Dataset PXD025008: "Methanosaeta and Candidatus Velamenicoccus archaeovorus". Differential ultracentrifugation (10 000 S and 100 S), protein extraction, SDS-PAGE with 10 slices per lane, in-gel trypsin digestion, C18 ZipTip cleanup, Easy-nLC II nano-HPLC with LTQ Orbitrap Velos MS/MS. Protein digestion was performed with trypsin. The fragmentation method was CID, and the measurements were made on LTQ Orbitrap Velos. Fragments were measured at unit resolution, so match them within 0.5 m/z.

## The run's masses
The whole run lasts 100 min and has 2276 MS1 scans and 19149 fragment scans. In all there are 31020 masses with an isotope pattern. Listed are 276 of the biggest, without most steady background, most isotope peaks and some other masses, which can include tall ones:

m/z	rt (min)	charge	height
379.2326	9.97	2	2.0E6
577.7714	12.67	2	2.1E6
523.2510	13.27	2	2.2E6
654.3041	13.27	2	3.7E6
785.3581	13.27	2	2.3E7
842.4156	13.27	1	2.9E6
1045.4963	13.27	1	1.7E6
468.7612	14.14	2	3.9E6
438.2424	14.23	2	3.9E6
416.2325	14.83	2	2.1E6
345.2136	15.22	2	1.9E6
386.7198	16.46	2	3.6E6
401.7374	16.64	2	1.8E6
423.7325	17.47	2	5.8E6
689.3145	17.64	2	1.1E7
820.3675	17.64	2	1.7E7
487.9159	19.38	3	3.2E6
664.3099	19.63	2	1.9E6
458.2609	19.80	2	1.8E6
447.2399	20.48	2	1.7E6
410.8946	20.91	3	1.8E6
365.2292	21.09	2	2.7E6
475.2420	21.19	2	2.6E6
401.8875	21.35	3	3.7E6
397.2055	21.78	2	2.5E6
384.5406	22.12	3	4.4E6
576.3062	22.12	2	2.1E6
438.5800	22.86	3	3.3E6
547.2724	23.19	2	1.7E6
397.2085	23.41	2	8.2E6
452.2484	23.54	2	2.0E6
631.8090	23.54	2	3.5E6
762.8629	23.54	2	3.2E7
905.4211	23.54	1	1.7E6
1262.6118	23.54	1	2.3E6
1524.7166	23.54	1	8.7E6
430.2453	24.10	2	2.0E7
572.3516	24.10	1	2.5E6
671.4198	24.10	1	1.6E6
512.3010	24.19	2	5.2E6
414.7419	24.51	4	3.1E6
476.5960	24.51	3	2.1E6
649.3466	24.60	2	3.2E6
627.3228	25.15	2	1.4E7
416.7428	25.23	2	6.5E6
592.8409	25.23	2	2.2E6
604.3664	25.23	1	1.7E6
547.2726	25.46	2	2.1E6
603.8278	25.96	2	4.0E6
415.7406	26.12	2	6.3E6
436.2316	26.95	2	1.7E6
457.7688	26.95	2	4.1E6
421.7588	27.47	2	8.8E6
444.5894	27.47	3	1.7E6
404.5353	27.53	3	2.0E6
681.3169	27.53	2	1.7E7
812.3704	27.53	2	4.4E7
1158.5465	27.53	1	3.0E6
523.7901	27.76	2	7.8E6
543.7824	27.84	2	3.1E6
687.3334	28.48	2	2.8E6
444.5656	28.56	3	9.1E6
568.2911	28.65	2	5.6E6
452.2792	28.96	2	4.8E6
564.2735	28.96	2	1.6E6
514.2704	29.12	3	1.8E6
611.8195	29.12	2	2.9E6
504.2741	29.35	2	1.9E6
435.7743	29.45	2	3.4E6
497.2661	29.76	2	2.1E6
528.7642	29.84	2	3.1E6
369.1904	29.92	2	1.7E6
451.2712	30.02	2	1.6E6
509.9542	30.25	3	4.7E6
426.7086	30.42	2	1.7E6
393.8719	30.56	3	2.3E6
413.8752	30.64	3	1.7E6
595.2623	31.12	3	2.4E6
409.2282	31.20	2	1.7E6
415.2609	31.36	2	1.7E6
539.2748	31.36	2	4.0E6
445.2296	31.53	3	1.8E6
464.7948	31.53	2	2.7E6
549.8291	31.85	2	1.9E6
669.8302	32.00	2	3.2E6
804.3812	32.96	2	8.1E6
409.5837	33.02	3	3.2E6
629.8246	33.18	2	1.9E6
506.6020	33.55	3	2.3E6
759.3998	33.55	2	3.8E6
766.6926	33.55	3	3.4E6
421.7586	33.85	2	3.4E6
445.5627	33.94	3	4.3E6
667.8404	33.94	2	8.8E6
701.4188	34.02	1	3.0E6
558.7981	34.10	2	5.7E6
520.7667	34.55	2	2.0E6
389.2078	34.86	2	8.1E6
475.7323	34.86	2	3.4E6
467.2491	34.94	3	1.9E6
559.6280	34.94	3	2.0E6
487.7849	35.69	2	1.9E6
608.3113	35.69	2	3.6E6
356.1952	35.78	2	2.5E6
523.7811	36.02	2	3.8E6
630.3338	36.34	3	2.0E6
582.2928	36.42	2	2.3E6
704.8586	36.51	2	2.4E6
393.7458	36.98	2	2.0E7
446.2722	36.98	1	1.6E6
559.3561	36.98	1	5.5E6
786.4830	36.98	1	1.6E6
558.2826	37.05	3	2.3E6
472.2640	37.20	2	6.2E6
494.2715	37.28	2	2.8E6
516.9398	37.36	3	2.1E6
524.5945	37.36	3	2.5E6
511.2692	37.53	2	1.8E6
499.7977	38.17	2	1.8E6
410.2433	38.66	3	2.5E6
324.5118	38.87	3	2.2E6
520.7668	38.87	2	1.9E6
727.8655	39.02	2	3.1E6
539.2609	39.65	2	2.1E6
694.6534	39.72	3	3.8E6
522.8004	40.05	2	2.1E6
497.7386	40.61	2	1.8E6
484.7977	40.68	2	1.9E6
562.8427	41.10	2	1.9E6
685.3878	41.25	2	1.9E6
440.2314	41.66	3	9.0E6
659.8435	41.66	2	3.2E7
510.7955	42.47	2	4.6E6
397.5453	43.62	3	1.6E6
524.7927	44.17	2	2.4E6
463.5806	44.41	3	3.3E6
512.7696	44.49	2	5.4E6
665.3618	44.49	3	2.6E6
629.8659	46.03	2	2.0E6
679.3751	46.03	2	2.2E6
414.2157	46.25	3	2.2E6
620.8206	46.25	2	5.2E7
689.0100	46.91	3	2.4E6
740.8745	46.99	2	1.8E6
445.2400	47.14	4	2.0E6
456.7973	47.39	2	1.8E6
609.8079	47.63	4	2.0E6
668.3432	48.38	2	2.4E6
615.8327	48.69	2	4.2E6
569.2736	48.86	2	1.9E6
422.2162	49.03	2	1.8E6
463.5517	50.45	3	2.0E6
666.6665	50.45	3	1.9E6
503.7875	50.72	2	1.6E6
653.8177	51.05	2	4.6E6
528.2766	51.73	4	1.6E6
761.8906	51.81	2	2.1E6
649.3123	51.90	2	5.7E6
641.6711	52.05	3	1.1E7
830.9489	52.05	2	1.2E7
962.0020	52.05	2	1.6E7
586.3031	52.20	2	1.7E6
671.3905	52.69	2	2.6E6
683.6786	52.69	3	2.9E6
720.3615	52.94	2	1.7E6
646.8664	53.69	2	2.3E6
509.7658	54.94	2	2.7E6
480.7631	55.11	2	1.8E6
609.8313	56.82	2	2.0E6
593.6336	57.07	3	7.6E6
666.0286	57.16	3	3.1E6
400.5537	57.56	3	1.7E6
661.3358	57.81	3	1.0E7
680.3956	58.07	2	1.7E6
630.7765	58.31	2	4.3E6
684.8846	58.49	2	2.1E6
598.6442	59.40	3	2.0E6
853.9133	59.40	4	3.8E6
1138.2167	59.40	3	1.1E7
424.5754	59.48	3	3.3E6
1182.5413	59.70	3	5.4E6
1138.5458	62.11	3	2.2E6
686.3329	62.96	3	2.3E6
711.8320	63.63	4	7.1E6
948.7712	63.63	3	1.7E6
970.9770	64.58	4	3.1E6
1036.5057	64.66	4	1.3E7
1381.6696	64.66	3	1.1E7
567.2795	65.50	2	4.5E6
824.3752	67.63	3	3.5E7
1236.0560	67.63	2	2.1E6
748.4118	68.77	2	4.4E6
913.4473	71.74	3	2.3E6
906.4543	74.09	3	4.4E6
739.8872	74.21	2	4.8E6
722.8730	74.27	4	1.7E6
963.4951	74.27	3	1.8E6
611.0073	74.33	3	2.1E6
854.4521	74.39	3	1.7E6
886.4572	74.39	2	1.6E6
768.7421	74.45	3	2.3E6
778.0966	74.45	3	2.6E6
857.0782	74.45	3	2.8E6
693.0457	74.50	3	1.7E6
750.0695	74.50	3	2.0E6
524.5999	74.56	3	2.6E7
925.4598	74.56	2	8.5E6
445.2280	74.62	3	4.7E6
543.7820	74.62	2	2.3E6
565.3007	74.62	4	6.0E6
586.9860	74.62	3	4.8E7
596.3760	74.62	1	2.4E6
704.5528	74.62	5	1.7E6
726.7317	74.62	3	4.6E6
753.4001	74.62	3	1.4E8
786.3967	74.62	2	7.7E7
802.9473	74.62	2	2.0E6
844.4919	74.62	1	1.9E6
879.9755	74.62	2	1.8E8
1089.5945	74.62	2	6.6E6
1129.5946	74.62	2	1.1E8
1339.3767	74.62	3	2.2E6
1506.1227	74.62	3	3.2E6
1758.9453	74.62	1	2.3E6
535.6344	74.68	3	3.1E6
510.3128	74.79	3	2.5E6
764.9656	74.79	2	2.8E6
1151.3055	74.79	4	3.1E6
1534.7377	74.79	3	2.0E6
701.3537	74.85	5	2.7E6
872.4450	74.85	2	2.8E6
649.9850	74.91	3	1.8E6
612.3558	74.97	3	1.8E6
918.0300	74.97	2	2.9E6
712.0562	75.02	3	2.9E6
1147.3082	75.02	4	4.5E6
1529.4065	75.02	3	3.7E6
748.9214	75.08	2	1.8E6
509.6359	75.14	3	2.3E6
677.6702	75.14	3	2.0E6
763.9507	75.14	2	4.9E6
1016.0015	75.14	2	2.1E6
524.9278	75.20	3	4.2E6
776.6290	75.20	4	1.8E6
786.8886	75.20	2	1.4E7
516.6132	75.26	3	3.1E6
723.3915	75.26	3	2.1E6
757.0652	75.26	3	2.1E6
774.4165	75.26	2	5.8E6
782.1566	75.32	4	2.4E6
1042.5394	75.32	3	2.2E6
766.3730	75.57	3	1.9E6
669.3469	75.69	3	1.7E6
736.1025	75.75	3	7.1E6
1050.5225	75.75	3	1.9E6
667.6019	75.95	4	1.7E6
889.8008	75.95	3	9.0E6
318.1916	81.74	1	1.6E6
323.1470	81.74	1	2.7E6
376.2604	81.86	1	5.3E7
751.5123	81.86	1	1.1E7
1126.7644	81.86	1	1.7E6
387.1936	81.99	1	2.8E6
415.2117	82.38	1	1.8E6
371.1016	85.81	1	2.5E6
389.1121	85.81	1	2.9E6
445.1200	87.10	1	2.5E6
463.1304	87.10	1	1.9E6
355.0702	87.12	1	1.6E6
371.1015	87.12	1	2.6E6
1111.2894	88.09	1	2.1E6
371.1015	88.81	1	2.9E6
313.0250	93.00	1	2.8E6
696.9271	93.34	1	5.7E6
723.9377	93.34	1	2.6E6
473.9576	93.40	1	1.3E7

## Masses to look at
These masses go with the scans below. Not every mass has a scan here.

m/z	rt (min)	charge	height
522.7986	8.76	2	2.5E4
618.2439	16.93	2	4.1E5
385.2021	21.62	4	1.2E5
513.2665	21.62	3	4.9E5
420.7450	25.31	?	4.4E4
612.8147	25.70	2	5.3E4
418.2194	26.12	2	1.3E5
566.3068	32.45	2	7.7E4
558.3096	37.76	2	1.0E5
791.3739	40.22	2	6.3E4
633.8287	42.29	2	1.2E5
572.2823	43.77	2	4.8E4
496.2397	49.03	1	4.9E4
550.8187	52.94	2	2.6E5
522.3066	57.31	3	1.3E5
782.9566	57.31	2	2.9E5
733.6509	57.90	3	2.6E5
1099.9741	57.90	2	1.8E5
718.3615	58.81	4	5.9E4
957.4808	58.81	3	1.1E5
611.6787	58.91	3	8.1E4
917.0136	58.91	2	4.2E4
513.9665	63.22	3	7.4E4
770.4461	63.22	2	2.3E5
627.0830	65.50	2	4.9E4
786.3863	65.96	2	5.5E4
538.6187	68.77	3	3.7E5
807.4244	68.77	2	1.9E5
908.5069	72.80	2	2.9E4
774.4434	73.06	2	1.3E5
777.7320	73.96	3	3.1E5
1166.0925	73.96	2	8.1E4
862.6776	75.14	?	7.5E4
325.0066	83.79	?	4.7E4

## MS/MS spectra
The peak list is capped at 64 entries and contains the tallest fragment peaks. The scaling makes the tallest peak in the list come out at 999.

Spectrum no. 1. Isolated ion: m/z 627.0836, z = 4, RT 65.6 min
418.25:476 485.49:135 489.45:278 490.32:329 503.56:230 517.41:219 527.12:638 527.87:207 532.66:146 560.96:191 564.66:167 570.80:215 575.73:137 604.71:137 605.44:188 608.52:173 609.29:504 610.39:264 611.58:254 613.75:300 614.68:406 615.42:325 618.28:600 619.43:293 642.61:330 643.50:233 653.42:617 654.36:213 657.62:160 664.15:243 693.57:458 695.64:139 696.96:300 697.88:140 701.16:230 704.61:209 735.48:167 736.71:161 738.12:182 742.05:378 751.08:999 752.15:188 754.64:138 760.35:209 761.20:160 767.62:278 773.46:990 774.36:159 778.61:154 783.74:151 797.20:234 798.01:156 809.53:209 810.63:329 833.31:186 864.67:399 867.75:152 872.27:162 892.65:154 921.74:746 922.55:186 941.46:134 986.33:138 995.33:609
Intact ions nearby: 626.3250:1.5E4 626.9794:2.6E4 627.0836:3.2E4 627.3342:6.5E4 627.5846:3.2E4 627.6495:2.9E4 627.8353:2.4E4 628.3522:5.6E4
Assignment: STLLHILGGLDTPTHGEVFVDGAR (confidence 90%)
Ions assigned: 751.08 [y14 2+]; 773.46 [y22 3+]; 921.74 [b18 2+]; 995.33 [b19 2+]; 418.25 [y4]; 693.57 [y13 2+]; 614.68 [y18 3+ or b18 3+]; 864.67 [y17 2+]; 696.96 [b20 3+]; 503.56 [b10 2+]; 517.41 [y5]; 560.96 [b11 2+]; 872.27 [b17 2+]; 778.61 [b7]; 892.65 [b9 or y8]

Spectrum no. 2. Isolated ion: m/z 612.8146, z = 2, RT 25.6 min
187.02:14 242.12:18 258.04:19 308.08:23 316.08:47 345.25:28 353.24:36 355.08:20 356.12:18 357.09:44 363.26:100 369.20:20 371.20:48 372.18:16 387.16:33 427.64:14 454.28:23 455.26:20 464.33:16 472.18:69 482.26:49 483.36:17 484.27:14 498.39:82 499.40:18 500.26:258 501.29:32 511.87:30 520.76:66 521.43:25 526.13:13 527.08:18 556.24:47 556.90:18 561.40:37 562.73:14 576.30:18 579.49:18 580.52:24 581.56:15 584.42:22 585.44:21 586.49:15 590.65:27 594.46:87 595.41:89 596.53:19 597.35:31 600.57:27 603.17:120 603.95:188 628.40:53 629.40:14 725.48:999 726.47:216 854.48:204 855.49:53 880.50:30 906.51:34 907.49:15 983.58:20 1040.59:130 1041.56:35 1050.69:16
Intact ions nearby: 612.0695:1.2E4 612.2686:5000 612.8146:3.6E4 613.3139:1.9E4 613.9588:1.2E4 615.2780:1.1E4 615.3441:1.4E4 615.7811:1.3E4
Assignment: LAGEEPPGEGIR (confidence 99%)
Ions assigned: 725.48 [y7]; 500.26 [b5]; 726.47 [y7 M+1]; 854.48 [y8]; 603.95 [p-H2O 2+]; 1040.59 [y10]; 363.26 [y7 2+]; 520.76 [y10 2+]; 855.49 [y8 M+1]; 628.40 [y6]; 482.26 [b5-H2O]; 371.20 [b4]; 556.24 [y11 2+]; 353.24 [b4-H2O]; 1041.56 [y10 M+1]; 501.29 [b5 M+1]; 597.35 [b6]; 880.50 [b9]; 345.25 [y3]; 983.58 [y9]; 483.36 [b5-H2O M+1]; 372.18 [b4 M+1]; 629.40 [y6 M+1]

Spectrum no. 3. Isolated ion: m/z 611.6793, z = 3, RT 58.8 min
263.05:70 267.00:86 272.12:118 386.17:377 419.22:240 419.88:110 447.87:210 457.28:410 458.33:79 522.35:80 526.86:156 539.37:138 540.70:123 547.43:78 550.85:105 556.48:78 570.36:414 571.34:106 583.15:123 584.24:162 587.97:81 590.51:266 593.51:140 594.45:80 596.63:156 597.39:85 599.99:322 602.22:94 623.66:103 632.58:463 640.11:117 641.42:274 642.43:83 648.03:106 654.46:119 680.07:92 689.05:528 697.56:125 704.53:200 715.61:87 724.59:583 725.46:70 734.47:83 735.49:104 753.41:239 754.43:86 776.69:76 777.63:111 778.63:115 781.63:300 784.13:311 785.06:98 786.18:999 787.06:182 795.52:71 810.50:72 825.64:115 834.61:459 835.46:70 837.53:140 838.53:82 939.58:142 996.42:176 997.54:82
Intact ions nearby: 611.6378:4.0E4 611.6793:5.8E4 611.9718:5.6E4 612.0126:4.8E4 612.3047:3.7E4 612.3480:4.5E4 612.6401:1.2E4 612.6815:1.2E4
Assignment: QLVVVDVGEGPVALANPR (confidence 99%)
Ions assigned: 724.59 [b15 2+]; 689.05 [b14 2+]; 632.58 [b13 2+]; 570.36 [y5]; 457.28 [y4]; 386.17 [y3]; 781.63 [b16 2+]; 641.42 [y6]; 590.51 [y12 2+]; 753.41 [b7]; 447.87 [y9 2+]; 939.58 [b9]; 837.53 [y8]; 539.37 [b5]; 697.56 [y14 2+]; 654.46 [b6]; 272.12 [y2]; 648.03 [y13 2+]; 571.34 [y5 M+1]; 735.49 [b7-H2O]; 680.07 [b14-H2O 2+]; 715.61 [b15-H2O 2+]; 754.43 [b7 M+1]; 642.43 [y6 M+1]; 838.53 [y8 M+1]; 587.97 [b12-H2O 2+]; 522.35 [b5-NH3]; 458.33 [y4 M+1]; 547.43 [b11 2+]; 810.50 [b8]

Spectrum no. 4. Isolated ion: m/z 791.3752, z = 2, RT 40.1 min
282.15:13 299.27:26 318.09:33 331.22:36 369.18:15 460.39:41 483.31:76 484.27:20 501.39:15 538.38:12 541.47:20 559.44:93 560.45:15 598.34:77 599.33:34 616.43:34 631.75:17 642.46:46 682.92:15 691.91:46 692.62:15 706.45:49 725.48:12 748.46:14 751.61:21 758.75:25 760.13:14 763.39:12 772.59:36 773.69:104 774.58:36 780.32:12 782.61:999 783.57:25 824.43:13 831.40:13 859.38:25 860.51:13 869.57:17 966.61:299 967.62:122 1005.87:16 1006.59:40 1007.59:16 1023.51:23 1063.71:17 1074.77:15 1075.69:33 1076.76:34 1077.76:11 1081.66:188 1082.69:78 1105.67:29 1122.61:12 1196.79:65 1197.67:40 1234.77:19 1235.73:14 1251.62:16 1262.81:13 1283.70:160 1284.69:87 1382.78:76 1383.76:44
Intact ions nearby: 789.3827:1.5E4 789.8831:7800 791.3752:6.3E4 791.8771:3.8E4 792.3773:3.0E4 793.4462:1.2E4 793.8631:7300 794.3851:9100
Assignment: QAVSDDPYFVESPK (confidence 99%)
Ions assigned: 782.61 [p-H2O 2+]; 966.61 [y8]; 1081.66 [y9]; 1283.70 [y11]; 967.62 [y8 M+1]; 559.44 [y5]; 1284.69 [y11 M+1]; 1082.69 [y9 M+1]; 598.34 [b6-H2O]; 1382.78 [y12]; 483.31 [b5-H2O]; 1196.79 [y10]; 706.45 [y6]; 642.46 [y11 2+]; 691.91 [y12 2+]; 1383.76 [y12 M+1]; 460.39 [y4]; 1006.59 [b9-NH3]; 1197.67 [y10 M+1]; 331.22 [y3]; 616.43 [b6]; 1105.67 [b10-NH3]; 299.27 [b3]; 859.38 [b8-NH3]; 1023.51 [b9]; 1007.59 [b9-NH3 M+1]; 560.45 [y5 M+1]; 860.51 [b8-NH3 M+1]; 1122.61 [b10]

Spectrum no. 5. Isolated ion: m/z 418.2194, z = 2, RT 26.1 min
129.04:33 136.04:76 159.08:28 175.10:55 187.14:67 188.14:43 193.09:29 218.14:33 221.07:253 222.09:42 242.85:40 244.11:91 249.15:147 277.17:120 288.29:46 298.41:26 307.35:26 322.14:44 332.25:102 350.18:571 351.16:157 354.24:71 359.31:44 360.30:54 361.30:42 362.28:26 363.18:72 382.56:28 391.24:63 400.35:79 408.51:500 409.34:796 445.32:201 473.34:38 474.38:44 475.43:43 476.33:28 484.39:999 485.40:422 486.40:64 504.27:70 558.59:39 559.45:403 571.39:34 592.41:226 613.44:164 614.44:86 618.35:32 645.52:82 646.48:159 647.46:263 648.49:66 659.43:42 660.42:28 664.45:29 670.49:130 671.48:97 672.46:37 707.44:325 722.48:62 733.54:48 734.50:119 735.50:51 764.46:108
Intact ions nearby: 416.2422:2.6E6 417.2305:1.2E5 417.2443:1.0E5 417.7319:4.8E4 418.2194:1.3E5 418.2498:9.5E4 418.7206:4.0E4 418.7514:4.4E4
Assignment: AGDFLNAK (confidence 99%)
Ions assigned: 409.34 [p-H2O 2+]; 707.44 [y6]; 592.41 [y5]; 445.32 [y4]; 764.46 [y7]; 332.25 [y3]; 244.11 [b3]; 363.18 [a4]; 354.24 [y6 2+]; 504.27 [b5]; 391.24 [b4]; 129.04 [b2]; 218.14 [y2]; 618.35 [b6]

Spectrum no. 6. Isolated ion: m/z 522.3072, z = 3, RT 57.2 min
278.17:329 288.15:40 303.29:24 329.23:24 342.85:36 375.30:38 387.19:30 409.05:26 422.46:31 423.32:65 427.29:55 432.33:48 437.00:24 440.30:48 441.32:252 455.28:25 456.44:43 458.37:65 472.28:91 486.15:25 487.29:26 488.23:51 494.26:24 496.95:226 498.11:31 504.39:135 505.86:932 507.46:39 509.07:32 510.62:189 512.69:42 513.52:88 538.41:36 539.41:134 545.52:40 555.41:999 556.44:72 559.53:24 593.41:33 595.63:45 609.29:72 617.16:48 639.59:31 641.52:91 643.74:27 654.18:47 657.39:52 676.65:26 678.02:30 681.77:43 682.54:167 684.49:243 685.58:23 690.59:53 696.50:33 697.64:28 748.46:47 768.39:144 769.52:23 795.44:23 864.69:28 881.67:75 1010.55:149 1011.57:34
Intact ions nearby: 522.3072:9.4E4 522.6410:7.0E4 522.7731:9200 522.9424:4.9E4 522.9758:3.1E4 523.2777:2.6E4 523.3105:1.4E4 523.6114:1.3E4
Assignment: QVVLVDNLEPAVIR (confidence 99%)
Ions assigned: 555.41 [y5]; 505.86 [b9 2+]; 278.17 [y5 2+]; 441.32 [b8 2+ or y4-NH3]; 684.49 [y6]; 496.95 [b9-H2O 2+]; 1010.55 [b9]; 768.39 [b7]; 539.41 [b5]; 881.67 [b8]; 556.44 [y5 M+1]; 458.37 [y4]; 423.32 [b4-NH3]; 456.44 [y8 2+]; 288.15 [y2]; 538.41 [y5-NH3]; 1011.57 [b9 M+1]; 769.52 [b7 M+1]; 685.58 [y6 M+1]

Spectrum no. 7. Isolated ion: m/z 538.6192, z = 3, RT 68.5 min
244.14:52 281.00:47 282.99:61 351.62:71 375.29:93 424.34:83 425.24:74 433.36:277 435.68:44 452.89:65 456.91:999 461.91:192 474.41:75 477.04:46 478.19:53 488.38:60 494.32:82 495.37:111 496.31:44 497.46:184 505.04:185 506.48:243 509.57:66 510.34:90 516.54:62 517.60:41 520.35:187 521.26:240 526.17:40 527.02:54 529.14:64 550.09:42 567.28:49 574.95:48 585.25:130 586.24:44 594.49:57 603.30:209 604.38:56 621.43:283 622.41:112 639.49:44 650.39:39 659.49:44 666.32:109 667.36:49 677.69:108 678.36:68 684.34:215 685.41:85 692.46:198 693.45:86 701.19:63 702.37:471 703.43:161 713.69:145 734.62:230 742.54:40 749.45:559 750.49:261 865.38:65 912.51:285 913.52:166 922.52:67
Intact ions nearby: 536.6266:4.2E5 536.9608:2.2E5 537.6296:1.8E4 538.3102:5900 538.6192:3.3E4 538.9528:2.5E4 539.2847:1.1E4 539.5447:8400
Assignment: STAETIVYGAFDVIK (confidence 99%)
Ions assigned: 456.91 [y8 2+]; 749.45 [y7]; 702.37 [b7]; 912.51 [y8]; 621.43 [y5]; 433.36 [b8 2+]; 750.49 [y7 M+1]; 506.48 [y9 2+]; 734.62 [b14 2+]; 684.34 [b7-H2O]; 603.30 [b6]; 692.46 [y6]; 461.91 [b9 2+]; 497.46 [b10 2+ or y9-H2O 2+]; 913.52 [y8 M+1]; 703.43 [b7 M+1]; 713.69 [y13 2+]; 585.25 [b6-H2O]; 622.41 [y5 M+1]; 375.29 [y7 2+]; 693.45 [y6 M+1]; 685.41 [b7-H2O M+1]; 424.34 [b8-H2O 2+]; 474.41 [y4]; 922.52 [b9]; 865.38 [b8]; 586.24 [b6-H2O M+1]

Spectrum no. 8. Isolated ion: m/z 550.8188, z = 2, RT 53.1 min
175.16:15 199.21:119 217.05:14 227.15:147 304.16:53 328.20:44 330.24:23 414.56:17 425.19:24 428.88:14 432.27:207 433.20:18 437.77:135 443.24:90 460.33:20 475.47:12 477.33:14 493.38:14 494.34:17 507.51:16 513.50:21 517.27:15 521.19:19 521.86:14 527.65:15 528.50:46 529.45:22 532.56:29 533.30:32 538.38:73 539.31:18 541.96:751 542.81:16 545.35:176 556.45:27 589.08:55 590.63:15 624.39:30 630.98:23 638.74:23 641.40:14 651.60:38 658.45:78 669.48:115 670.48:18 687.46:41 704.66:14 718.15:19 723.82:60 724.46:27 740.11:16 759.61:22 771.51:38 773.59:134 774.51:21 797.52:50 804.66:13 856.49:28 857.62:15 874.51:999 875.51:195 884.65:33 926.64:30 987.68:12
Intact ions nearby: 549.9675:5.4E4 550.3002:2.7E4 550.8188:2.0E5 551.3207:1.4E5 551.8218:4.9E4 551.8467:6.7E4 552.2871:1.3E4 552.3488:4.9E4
Assignment: LITDLIQER (confidence 99%)
Ions assigned: 874.51 [y7]; 541.96 [p-H2O 2+]; 432.27 [y3]; 875.51 [y7 M+1]; 545.35 [y4]; 227.15 [b2]; 437.77 [y7 2+]; 773.59 [y6]; 199.21 [a2]; 669.48 [b6]; 443.24 [b4]; 658.45 [y5]; 538.38 [b5-H2O]; 304.16 [y2]; 797.52 [b7]; 328.20 [b3]; 651.60 [b6-H2O]; 926.64 [b8]; 856.49 [y7-H2O]; 556.45 [b5]; 425.19 [b4-H2O]; 774.51 [y6 M+1]; 433.20 [y3 M+1]; 539.31 [b5-H2O M+1]; 670.48 [b6 M+1]; 857.62 [y7-H2O M+1]

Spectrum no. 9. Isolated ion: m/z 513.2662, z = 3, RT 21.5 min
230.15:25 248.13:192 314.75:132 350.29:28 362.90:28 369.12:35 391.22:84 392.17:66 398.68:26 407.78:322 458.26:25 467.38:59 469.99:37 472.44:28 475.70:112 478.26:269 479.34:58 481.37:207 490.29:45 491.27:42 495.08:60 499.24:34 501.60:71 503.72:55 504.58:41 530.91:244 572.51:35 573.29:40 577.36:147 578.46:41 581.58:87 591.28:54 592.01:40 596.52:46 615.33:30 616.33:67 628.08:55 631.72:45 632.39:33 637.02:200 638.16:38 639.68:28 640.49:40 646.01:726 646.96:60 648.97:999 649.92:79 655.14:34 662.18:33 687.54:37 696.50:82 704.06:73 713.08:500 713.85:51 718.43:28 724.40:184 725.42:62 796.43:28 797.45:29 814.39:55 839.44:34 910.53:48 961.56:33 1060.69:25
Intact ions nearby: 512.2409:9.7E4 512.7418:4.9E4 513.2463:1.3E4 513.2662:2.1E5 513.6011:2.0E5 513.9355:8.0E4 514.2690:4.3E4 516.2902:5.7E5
Assignment: IKDRDADFVTETK (confidence 99%)
Ions assigned: 648.97 [y11 2+]; 646.01 [b11 2+]; 713.08 [y12 2+]; 407.78 [b7 2+]; 478.26 [y4]; 530.91 [b9 2+]; 481.37 [b8 2+]; 637.02 [b11-H2O 2+]; 248.13 [y2]; 724.40 [y6]; 577.36 [y5]; 314.75 [b5 2+]; 475.70 [y12 3+]; 581.58 [b10 2+]; 696.50 [b12 2+]; 725.42 [y6 M+1]; 479.34 [y4 M+1]; 814.39 [b7]; 591.28 [y10 2+]; 910.53 [y8]; 578.46 [y5 M+1]; 839.44 [y7]; 961.56 [b8]; 362.90 [y6 2+]; 350.29 [b6 2+]; 230.15 [y2-H2O]; 1060.69 [b9]

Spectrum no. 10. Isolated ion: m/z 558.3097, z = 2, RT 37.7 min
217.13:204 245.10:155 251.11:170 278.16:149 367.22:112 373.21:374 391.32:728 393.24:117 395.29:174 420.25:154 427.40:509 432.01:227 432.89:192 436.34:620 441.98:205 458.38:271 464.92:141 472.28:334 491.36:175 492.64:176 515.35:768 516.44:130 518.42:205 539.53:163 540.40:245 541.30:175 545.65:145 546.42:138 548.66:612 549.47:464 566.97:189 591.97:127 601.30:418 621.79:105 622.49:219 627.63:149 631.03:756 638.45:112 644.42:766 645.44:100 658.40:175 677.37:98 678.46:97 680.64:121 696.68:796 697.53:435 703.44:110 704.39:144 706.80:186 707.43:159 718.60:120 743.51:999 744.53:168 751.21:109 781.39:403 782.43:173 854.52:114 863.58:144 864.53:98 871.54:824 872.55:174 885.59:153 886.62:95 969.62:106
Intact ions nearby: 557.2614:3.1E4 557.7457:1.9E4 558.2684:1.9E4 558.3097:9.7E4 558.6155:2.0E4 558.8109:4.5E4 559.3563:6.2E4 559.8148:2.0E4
Assignment: MLQVEGPTLK (confidence 99%)
Ions assigned: 743.51 [y7]; 871.54 [y8]; 515.35 [y5]; 644.42 [y6]; 436.34 [y8 2+]; 601.30 [b5]; 373.21 [b3]; 472.28 [b4]; 458.38 [y4]; 217.13 [a2]; 658.40 [b6]; 872.55 [y8 M+1]; 744.53 [y7 M+1]; 245.10 [b2]; 516.44 [y5 M+1]; 854.52 [y8-NH3]; 969.62 [b9]; 645.44 [y6 M+1]

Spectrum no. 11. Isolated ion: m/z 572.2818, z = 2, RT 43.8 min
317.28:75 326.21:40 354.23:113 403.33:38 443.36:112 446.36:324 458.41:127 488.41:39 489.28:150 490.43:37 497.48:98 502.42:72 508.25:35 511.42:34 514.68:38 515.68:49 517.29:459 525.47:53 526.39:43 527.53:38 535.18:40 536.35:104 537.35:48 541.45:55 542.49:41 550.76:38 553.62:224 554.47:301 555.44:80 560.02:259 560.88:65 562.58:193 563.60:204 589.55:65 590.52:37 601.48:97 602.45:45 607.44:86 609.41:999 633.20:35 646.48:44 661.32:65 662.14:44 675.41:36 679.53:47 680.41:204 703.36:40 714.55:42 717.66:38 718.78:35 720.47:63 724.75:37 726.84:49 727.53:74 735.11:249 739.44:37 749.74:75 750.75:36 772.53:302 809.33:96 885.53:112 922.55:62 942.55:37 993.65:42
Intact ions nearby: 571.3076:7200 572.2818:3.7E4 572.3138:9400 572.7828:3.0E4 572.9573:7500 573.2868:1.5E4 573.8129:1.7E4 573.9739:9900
Assignment: EELYYELGK (confidence 95%)
Ions assigned: 609.41 [y5]; 517.29 [b4-H2O]; 446.36 [y4]; 772.53 [y6]; 680.41 [b5-H2O]; 563.60 [p-H2O 2+]; 354.23 [b3-H2O]; 443.36 [y7 2+]; 885.53 [y7]; 809.33 [b6-H2O]; 317.28 [y3]; 922.55 [b7-H2O]

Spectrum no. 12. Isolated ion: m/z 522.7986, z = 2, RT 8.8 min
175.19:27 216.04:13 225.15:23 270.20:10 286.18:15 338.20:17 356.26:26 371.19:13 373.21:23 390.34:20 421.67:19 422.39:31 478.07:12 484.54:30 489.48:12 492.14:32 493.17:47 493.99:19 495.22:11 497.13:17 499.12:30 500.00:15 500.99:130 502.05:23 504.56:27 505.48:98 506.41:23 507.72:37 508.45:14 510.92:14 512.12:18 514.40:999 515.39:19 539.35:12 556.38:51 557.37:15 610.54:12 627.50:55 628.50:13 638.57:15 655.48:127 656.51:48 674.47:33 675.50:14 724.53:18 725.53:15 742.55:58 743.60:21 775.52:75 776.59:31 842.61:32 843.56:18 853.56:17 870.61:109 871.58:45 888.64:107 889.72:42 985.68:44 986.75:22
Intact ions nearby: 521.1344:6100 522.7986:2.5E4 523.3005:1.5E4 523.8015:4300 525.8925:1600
Assignment: RLTGQVSQR (confidence 99%)
Ions assigned: 655.48 [b6]; 870.61 [b8]; 888.64 [y8]; 775.52 [y7]; 742.55 [b7]; 627.50 [a6]; 556.38 [b5]; 889.72 [y8 M+1]; 674.47 [y6]; 842.61 [a8]; 776.59 [y7 M+1]; 175.19 [y1]; 373.21 [y3-NH3]; 743.60 [b7 M+1]; 390.34 [y3]; 557.37 [b5 M+1]; 675.50 [y6 M+1]

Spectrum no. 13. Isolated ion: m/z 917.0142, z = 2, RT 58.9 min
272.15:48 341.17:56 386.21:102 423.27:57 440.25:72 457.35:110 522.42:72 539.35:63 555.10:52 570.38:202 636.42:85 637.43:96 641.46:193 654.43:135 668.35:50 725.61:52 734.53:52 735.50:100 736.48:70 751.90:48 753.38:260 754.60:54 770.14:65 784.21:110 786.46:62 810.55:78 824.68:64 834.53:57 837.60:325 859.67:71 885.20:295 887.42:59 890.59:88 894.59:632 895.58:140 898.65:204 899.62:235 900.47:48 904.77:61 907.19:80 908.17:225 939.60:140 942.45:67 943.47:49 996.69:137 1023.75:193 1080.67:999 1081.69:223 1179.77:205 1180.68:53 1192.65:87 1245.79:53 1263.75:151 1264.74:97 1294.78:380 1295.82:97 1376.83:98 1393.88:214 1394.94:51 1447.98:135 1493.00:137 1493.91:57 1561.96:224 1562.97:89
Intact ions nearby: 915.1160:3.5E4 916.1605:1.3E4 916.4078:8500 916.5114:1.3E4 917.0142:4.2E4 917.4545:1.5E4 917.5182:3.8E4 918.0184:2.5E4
Same neutral mass as scan 3, in a different charge state and at about the same time. Recurring here: scan 3's b8, b9, y2, y3, y4, y5, y6 and y8.
Assignment: QLVVVDVGEGPVALANPR (confidence 99%)
Ions assigned: 1080.67 [y11]; 894.59 [y9]; 1294.78 [y13]; 837.60 [y8]; 908.17 [p-H2O 2+]; 1561.96 [b16]; 1081.69 [y11 M+1]; 1393.88 [y14]; 1179.77 [y12]; 570.38 [y5]; 1023.75 [y10]; 641.46 [y6]; 1263.75 [b13]; 939.60 [b9]; 895.58 [y9 M+1]; 996.69 [b10]; 1493.00 [y15]; 1447.98 [b15]; 654.43 [b6]; 457.35 [y4]; 386.21 [y3]; 735.50 [b7-H2O]; 1376.83 [b14]; 1264.74 [b13 M+1]; 1295.82 [y13 M+1]; 637.43 [b6-NH3]; 1562.97 [b16 M+1]; 1192.65 [b12]; 636.42 [b6-H2O]; 810.55 [b8]; 522.42 [b5-NH3]; 539.35 [b5]; 1493.91 [y15 M+1]; 423.27 [b4-NH3]; 341.17 [b3]; 1245.79 [b13-H2O]; 1180.68 [y12 M+1]; 725.61 [a7]; 1394.94 [y14 M+1]; 272.15 [y2]

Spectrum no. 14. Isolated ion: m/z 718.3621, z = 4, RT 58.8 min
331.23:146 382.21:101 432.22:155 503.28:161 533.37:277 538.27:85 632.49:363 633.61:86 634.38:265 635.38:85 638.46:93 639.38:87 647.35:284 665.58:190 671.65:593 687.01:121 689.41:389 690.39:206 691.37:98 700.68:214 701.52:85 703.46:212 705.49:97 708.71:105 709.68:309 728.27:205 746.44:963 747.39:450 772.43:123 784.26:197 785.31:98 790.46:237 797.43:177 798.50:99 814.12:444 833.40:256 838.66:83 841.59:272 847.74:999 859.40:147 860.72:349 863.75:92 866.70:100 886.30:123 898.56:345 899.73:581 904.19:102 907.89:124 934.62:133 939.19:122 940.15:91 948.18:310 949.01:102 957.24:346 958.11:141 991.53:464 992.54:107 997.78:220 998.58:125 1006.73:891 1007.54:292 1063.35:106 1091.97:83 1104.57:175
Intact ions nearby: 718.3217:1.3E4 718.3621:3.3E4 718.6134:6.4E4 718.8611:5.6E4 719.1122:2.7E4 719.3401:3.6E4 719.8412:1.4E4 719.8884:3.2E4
Assignment: ELNAQFVNVESEHSAASVVLGGEATGVR (confidence 99%)
Ions assigned: 746.44 [y8]; 1006.73 [b19 2+]; 747.39 [y8 M+1]; 689.41 [y7]; 632.49 [y6]; 957.24 [b18 2+]; 898.56 [b8-H2O or b17-H2O 2+]; 948.18 [b18-H2O 2+]; 703.46 [b6]; 690.39 [y7 M+1]; 503.28 [y5]; 432.22 [y4]; 859.40 [y9]; 331.23 [y3]; 907.89 [b17 2+]; 1063.35 [b20 2+]; 633.61 [y6 M+1]; 538.27 [b5-H2O]; 1091.97 [b21 2+]

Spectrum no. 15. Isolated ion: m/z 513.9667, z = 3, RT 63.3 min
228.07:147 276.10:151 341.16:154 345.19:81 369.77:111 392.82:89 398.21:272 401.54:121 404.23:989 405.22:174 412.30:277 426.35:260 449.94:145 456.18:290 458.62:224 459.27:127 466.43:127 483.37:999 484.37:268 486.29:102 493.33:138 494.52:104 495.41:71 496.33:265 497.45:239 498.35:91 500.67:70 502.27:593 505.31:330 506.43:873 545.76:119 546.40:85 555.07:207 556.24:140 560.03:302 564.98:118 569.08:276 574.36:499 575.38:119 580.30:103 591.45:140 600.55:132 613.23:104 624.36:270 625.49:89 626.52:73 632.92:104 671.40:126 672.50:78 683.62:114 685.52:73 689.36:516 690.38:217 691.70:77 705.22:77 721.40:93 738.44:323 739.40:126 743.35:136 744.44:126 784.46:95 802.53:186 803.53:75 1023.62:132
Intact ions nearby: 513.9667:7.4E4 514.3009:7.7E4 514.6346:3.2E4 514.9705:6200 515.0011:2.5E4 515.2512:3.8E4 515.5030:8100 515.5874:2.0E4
Assignment: LGGIAVLNLDGIQTR (confidence 99%)
Ions assigned: 483.37 [a6 or b10 2+]; 404.23 [y3]; 506.43 [y9-H2O 2+]; 689.36 [y6]; 574.36 [y5]; 738.44 [b8]; 560.03 [b12-H2O 2+]; 412.30 [b5]; 569.08 [b12 2+]; 624.36 [b7]; 426.35 [b9 2+]; 690.38 [y6 M+1]; 802.53 [y7]; 405.22 [y3 M+1]; 341.16 [b4]; 276.10 [y2]; 228.07 [b3]; 493.33 [b6-H2O]; 600.55 [y11 2+]; 1023.62 [b11]; 739.40 [b8 M+1]; 575.38 [y5 M+1]; 564.98 [y10 2+]; 683.62 [b14 2+]; 369.77 [b8 2+]; 632.92 [b13 2+]; 625.49 [b7 M+1]; 345.19 [y6 2+]; 803.53 [y7 M+1]; 685.52 [y13 2+]

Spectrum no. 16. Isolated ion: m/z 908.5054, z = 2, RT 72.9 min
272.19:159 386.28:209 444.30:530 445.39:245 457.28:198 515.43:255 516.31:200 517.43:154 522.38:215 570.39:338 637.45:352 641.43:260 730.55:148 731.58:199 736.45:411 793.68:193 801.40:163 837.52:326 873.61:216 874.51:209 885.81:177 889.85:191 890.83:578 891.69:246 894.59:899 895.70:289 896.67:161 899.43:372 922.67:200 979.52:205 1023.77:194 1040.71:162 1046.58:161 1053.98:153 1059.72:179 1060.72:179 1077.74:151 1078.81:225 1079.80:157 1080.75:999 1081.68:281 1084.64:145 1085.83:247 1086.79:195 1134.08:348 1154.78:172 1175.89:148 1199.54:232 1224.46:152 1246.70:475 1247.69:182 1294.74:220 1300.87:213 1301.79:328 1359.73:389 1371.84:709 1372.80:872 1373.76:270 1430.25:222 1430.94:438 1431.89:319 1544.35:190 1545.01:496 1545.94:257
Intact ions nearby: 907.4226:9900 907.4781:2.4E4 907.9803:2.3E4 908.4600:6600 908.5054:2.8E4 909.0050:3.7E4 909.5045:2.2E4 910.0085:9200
Against scan 13, this peptide measures about 17.02 Da lighter. Recurring here: scan 13's y3, y4, y5, y6, y8, y9, y11 and y13. Moved by the same mass: scan 13's b5 to 522.38, b6 to 637.45, b9 to 922.67, b10 to 979.52, b13 to 1246.70.
Assignment: [Gln->pyro-Glu]-QLVVVDVGEGPVALANPR (confidence 99%)
Ions assigned: 1080.75 [y11]; 894.59 [y9]; 1545.01 [b16]; 1246.70 [b13]; 1430.94 [b15]; 736.45 [b7]; 1359.73 [b14]; 899.43 [p-H2O 2+]; 637.45 [b6]; 570.39 [y5]; 837.52 [y8]; 1431.89 [b15 M+1]; 895.70 [y9 M+1]; 1081.68 [y11 M+1]; 641.43 [y6]; 1545.94 [b16 M+1]; 1294.74 [y13]; 522.38 [b5]; 386.28 [y3]; 979.52 [b10]; 922.67 [b9]; 457.28 [y4]; 1247.69 [b13 M+1]; 272.19 [y2]

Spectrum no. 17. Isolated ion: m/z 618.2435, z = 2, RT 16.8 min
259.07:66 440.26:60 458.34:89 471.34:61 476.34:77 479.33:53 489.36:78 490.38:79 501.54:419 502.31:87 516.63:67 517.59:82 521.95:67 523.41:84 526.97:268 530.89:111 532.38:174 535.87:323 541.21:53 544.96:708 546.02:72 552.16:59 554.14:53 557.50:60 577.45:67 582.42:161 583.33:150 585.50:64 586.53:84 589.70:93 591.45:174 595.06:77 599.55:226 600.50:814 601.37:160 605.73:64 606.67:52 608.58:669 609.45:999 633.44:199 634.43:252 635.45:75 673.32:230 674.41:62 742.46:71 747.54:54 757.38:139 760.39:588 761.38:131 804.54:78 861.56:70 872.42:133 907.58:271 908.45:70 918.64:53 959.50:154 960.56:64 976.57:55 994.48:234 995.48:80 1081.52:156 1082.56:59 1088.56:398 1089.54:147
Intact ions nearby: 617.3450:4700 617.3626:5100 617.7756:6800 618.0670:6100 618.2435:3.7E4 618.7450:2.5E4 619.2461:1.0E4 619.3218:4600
Assignment: GPSSFSGHDSEE (confidence 99%)
Ions assigned: 609.45 [p-H2O 2+]; 544.96 [b11 2+]; 760.39 [y7]; 1088.56 [b11]; 907.58 [y8]; 994.48 [y9]; 673.32 [y6]; 532.38 [y10-H2O 2+]; 1081.52 [y10]; 959.50 [b10]; 1089.54 [b11 M+1]; 757.38 [b8]; 872.42 [b9]; 761.38 [y7 M+1]; 458.34 [b5-H2O]; 995.48 [y9 M+1]; 476.34 [b5]; 742.46 [y7-H2O]; 908.45 [y8 M+1]; 960.56 [b10 M+1]; 674.41 [y6 M+1]; 1082.56 [y10 M+1]; 976.57 [y9-H2O]; 479.33 [y4]

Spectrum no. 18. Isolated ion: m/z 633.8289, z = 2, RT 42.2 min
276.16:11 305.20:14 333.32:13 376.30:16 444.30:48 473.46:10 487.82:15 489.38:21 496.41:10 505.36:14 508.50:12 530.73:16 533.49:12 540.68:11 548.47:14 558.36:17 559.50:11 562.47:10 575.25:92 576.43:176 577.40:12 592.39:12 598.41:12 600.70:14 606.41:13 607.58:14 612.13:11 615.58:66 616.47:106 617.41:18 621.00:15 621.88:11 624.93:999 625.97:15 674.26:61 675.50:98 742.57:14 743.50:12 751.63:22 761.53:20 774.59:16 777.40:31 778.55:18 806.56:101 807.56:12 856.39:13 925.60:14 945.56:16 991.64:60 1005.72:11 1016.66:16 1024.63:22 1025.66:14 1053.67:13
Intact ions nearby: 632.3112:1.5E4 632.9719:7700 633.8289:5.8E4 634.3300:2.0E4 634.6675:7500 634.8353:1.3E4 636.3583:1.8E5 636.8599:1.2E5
Assignment: QFGQMVSLAGTK (confidence 99%)
Ions assigned: 624.93 [p-H2O 2+]; 576.43 [y6]; 806.56 [y8]; 675.50 [y7]; 575.25 [b5-NH3]; 674.26 [b6-NH3]; 991.64 [y10]; 444.30 [b4-NH3]; 489.38 [y5]; 807.56 [y8 M+1]; 577.40 [y6 M+1]

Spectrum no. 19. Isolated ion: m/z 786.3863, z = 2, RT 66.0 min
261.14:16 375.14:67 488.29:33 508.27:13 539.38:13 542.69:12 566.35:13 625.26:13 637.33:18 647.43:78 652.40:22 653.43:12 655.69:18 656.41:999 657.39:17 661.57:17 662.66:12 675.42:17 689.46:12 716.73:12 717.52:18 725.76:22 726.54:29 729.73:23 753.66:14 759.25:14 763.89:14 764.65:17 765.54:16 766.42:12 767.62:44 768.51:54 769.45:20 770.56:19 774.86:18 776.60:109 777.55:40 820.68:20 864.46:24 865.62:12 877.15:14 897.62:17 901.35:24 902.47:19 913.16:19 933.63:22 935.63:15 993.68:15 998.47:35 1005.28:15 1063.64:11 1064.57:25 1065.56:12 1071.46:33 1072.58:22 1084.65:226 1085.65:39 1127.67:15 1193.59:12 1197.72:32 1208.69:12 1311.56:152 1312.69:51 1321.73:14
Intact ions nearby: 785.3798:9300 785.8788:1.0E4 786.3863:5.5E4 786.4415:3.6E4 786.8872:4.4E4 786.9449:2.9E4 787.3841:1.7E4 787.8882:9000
Assignment: none found

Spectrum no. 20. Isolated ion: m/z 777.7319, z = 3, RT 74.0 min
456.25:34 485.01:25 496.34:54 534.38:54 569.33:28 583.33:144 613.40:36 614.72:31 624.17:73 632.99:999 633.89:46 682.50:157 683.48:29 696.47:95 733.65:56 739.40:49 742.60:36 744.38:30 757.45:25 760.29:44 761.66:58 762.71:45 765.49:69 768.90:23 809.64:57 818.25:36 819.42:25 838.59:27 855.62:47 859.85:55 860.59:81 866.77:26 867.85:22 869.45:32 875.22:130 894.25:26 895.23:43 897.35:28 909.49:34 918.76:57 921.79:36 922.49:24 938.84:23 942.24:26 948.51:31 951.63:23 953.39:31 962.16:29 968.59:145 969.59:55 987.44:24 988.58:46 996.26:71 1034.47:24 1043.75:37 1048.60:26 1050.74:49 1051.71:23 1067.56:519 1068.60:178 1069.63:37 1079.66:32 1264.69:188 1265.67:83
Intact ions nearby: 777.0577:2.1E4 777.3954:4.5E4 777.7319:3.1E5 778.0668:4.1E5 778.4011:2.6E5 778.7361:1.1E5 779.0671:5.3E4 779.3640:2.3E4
Assignment: VADDLVNQLVPDNELLSSYAR (confidence 99%)
Ions assigned: 632.99 [y11 2+]; 1067.56 [b10]; 1264.69 [y11]; 1068.60 [b10 M+1]; 682.50 [y12 2+]; 968.59 [b9]; 583.33 [y5]; 875.22 [b16 2+]; 696.47 [y6]; 1265.67 [y11 M+1]; 969.59 [b9 M+1]; 534.38 [b10 2+]; 855.62 [b8]; 613.40 [b6]

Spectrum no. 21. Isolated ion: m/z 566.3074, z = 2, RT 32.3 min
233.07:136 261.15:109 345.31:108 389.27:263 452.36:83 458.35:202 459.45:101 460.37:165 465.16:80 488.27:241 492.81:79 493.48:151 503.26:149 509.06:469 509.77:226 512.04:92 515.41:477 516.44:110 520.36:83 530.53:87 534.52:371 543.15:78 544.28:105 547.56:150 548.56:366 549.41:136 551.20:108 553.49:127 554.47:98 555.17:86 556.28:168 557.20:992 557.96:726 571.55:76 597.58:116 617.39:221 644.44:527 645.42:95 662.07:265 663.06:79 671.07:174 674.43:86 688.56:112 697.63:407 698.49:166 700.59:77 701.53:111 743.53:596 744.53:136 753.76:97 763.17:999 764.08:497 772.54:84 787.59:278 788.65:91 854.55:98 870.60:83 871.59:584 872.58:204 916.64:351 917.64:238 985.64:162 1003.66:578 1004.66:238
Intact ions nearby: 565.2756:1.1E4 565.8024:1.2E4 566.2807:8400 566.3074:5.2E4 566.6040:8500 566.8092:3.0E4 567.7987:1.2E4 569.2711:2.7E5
Relative to scan 10, the neutral mass is about 16.00 Da heavier. Recurring here: scan 10's y4, y5, y6, y7 and y8. Moved by the same mass: scan 10's b2 to 261.15, b3 to 389.27, b4 to 488.27, b5 to 617.39, b6 to 674.43.
Assignment: M[Oxidation]LQVEGPTLK (confidence 99%)
Ions assigned: 557.20 [p-H2O 2+]; 743.53 [y7]; 871.59 [y8]; 644.44 [y6]; 515.41 [y5]; 389.27 [b3]; 488.27 [b4]; 617.39 [b5]; 458.35 [y4]; 460.37 [a4]; 985.64 [b9]; 744.53 [y7 M+1]; 516.44 [y5 M+1]; 261.15 [b2]; 854.55 [y8-NH3 or b8-H2O]; 645.42 [y6 M+1]; 674.43 [b6]; 492.81 [y9 2+]

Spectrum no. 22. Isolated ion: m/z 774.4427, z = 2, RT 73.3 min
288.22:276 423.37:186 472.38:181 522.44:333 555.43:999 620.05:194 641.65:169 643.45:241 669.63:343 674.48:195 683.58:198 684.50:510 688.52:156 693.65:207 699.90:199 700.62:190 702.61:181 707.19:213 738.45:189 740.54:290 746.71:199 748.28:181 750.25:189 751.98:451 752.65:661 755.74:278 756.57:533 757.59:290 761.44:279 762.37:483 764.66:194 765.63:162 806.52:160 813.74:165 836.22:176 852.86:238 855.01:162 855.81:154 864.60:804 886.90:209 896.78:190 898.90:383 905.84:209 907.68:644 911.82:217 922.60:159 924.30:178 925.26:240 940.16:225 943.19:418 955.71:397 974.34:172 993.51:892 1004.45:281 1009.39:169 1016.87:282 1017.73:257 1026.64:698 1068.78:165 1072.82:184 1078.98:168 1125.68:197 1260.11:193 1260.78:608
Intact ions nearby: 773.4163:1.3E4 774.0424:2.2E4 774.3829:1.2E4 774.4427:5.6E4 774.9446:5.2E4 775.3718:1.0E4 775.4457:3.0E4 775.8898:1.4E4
Relative to scan 6, the neutral mass is about 17.03 Da lighter. Shared peaks include that scan's y2, y5 and y6. Moved by the same mass: that scan's b5 to 522.44, b8 to 864.60, b9 to 993.51.
Assignment: [Gln->pyro-Glu]-QVVLVDNLEPAVIR (confidence 99%)
Ions assigned: 555.43 [y5]; 993.51 [b9]; 864.60 [b8]; 1026.64 [y9]; 1260.78 [b12]; 684.50 [y6]; 669.63 [y12 2+]; 522.44 [b5]; 288.22 [y2]; 1125.68 [y10]; 620.05 [y11 2+]; 423.37 [b4]

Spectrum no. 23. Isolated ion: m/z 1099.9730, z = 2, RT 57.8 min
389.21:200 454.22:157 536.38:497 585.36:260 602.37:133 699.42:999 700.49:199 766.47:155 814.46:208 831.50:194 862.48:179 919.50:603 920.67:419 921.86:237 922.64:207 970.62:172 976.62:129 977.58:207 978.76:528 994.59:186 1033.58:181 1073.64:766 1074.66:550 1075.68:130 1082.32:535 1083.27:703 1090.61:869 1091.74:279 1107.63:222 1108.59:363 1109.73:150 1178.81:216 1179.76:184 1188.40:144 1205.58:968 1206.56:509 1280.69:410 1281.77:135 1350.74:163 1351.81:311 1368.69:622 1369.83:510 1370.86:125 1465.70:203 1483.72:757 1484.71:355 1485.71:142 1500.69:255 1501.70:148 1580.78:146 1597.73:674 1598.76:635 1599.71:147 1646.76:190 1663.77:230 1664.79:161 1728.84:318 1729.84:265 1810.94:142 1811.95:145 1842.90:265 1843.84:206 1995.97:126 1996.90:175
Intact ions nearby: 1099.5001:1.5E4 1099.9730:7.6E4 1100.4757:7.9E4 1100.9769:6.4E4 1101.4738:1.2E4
Assignment: SGVLNMNDYDGNGYYFNAGK (confidence 99%)
Ions assigned: 699.42 [y6]; 1205.58 [y11]; 1090.61 [y10]; 1483.72 [y13]; 1597.73 [y14]; 1598.76 [y14 M+1]; 1368.69 [y12]; 919.50 [y8]; 978.76 [y17 2+]; 1369.83 [y12 M+1]; 1206.56 [y11 M+1]; 536.38 [y5]; 920.67 [y8 M+1]; 1280.69 [b12]; 1484.71 [y13 M+1]; 1728.84 [y15]; 1091.74 [y10 M+1]; 1842.90 [y16]; 1729.84 [y15 M+1]; 585.36 [b6-NH3]; 1500.69 [b14]; 1663.77 [b15]; 814.46 [b8-NH3]; 977.58 [b9-NH3]; 1843.84 [y16 M+1]; 1465.70 [y13-H2O]; 389.21 [y4]; 700.49 [y6 M+1]; 831.50 [b8]; 1646.76 [b15-NH3]; 994.59 [b9]; 1033.58 [y9]; 862.48 [y7]; 1996.90 [b18 M+1]; 1350.74 [y12-H2O]; 1664.79 [b15 M+1]; 454.22 [b5-NH3]; 1501.70 [b14 M+1]; 1580.78 [y14-NH3]; 1811.95 [b16 M+1]; 1810.94 [b16]; 1281.77 [b12 M+1]; 602.37 [b6]; 976.62 [b9-H2O]; 1995.97 [b18]

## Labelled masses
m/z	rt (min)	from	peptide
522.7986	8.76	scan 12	RLTGQVSQR
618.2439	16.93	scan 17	GPSSFSGHDSEE
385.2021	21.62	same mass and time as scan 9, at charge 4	IKDRDADFVTETK
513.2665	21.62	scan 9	IKDRDADFVTETK
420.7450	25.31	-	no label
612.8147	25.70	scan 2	LAGEEPPGEGIR
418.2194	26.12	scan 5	AGDFLNAK
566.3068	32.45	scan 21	M[Oxidation]LQVEGPTLK
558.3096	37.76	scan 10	MLQVEGPTLK
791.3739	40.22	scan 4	QAVSDDPYFVESPK
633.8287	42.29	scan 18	QFGQMVSLAGTK
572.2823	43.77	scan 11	EELYYELGK
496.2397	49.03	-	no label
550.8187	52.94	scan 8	LITDLIQER
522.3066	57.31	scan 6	QVVLVDNLEPAVIR
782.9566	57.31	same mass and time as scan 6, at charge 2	QVVLVDNLEPAVIR
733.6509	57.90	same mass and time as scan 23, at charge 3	SGVLNMNDYDGNGYYFNAGK
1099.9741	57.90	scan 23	SGVLNMNDYDGNGYYFNAGK
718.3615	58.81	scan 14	ELNAQFVNVESEHSAASVVLGGEATGVR
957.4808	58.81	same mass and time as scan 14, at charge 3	ELNAQFVNVESEHSAASVVLGGEATGVR
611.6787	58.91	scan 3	QLVVVDVGEGPVALANPR
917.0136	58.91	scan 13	QLVVVDVGEGPVALANPR
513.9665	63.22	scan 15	LGGIAVLNLDGIQTR
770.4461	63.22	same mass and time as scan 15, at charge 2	LGGIAVLNLDGIQTR
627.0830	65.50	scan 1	STLLHILGGLDTPTHGEVFVDGAR
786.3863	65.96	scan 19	no label
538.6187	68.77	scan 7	STAETIVYGAFDVIK
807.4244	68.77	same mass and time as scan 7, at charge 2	STAETIVYGAFDVIK
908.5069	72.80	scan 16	[Gln->pyro-Glu]-QLVVVDVGEGPVALANPR
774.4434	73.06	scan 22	[Gln->pyro-Glu]-QVVLVDNLEPAVIR
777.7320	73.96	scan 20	VADDLVNQLVPDNELLSSYAR
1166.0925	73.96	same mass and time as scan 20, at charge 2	VADDLVNQLVPDNELLSSYAR
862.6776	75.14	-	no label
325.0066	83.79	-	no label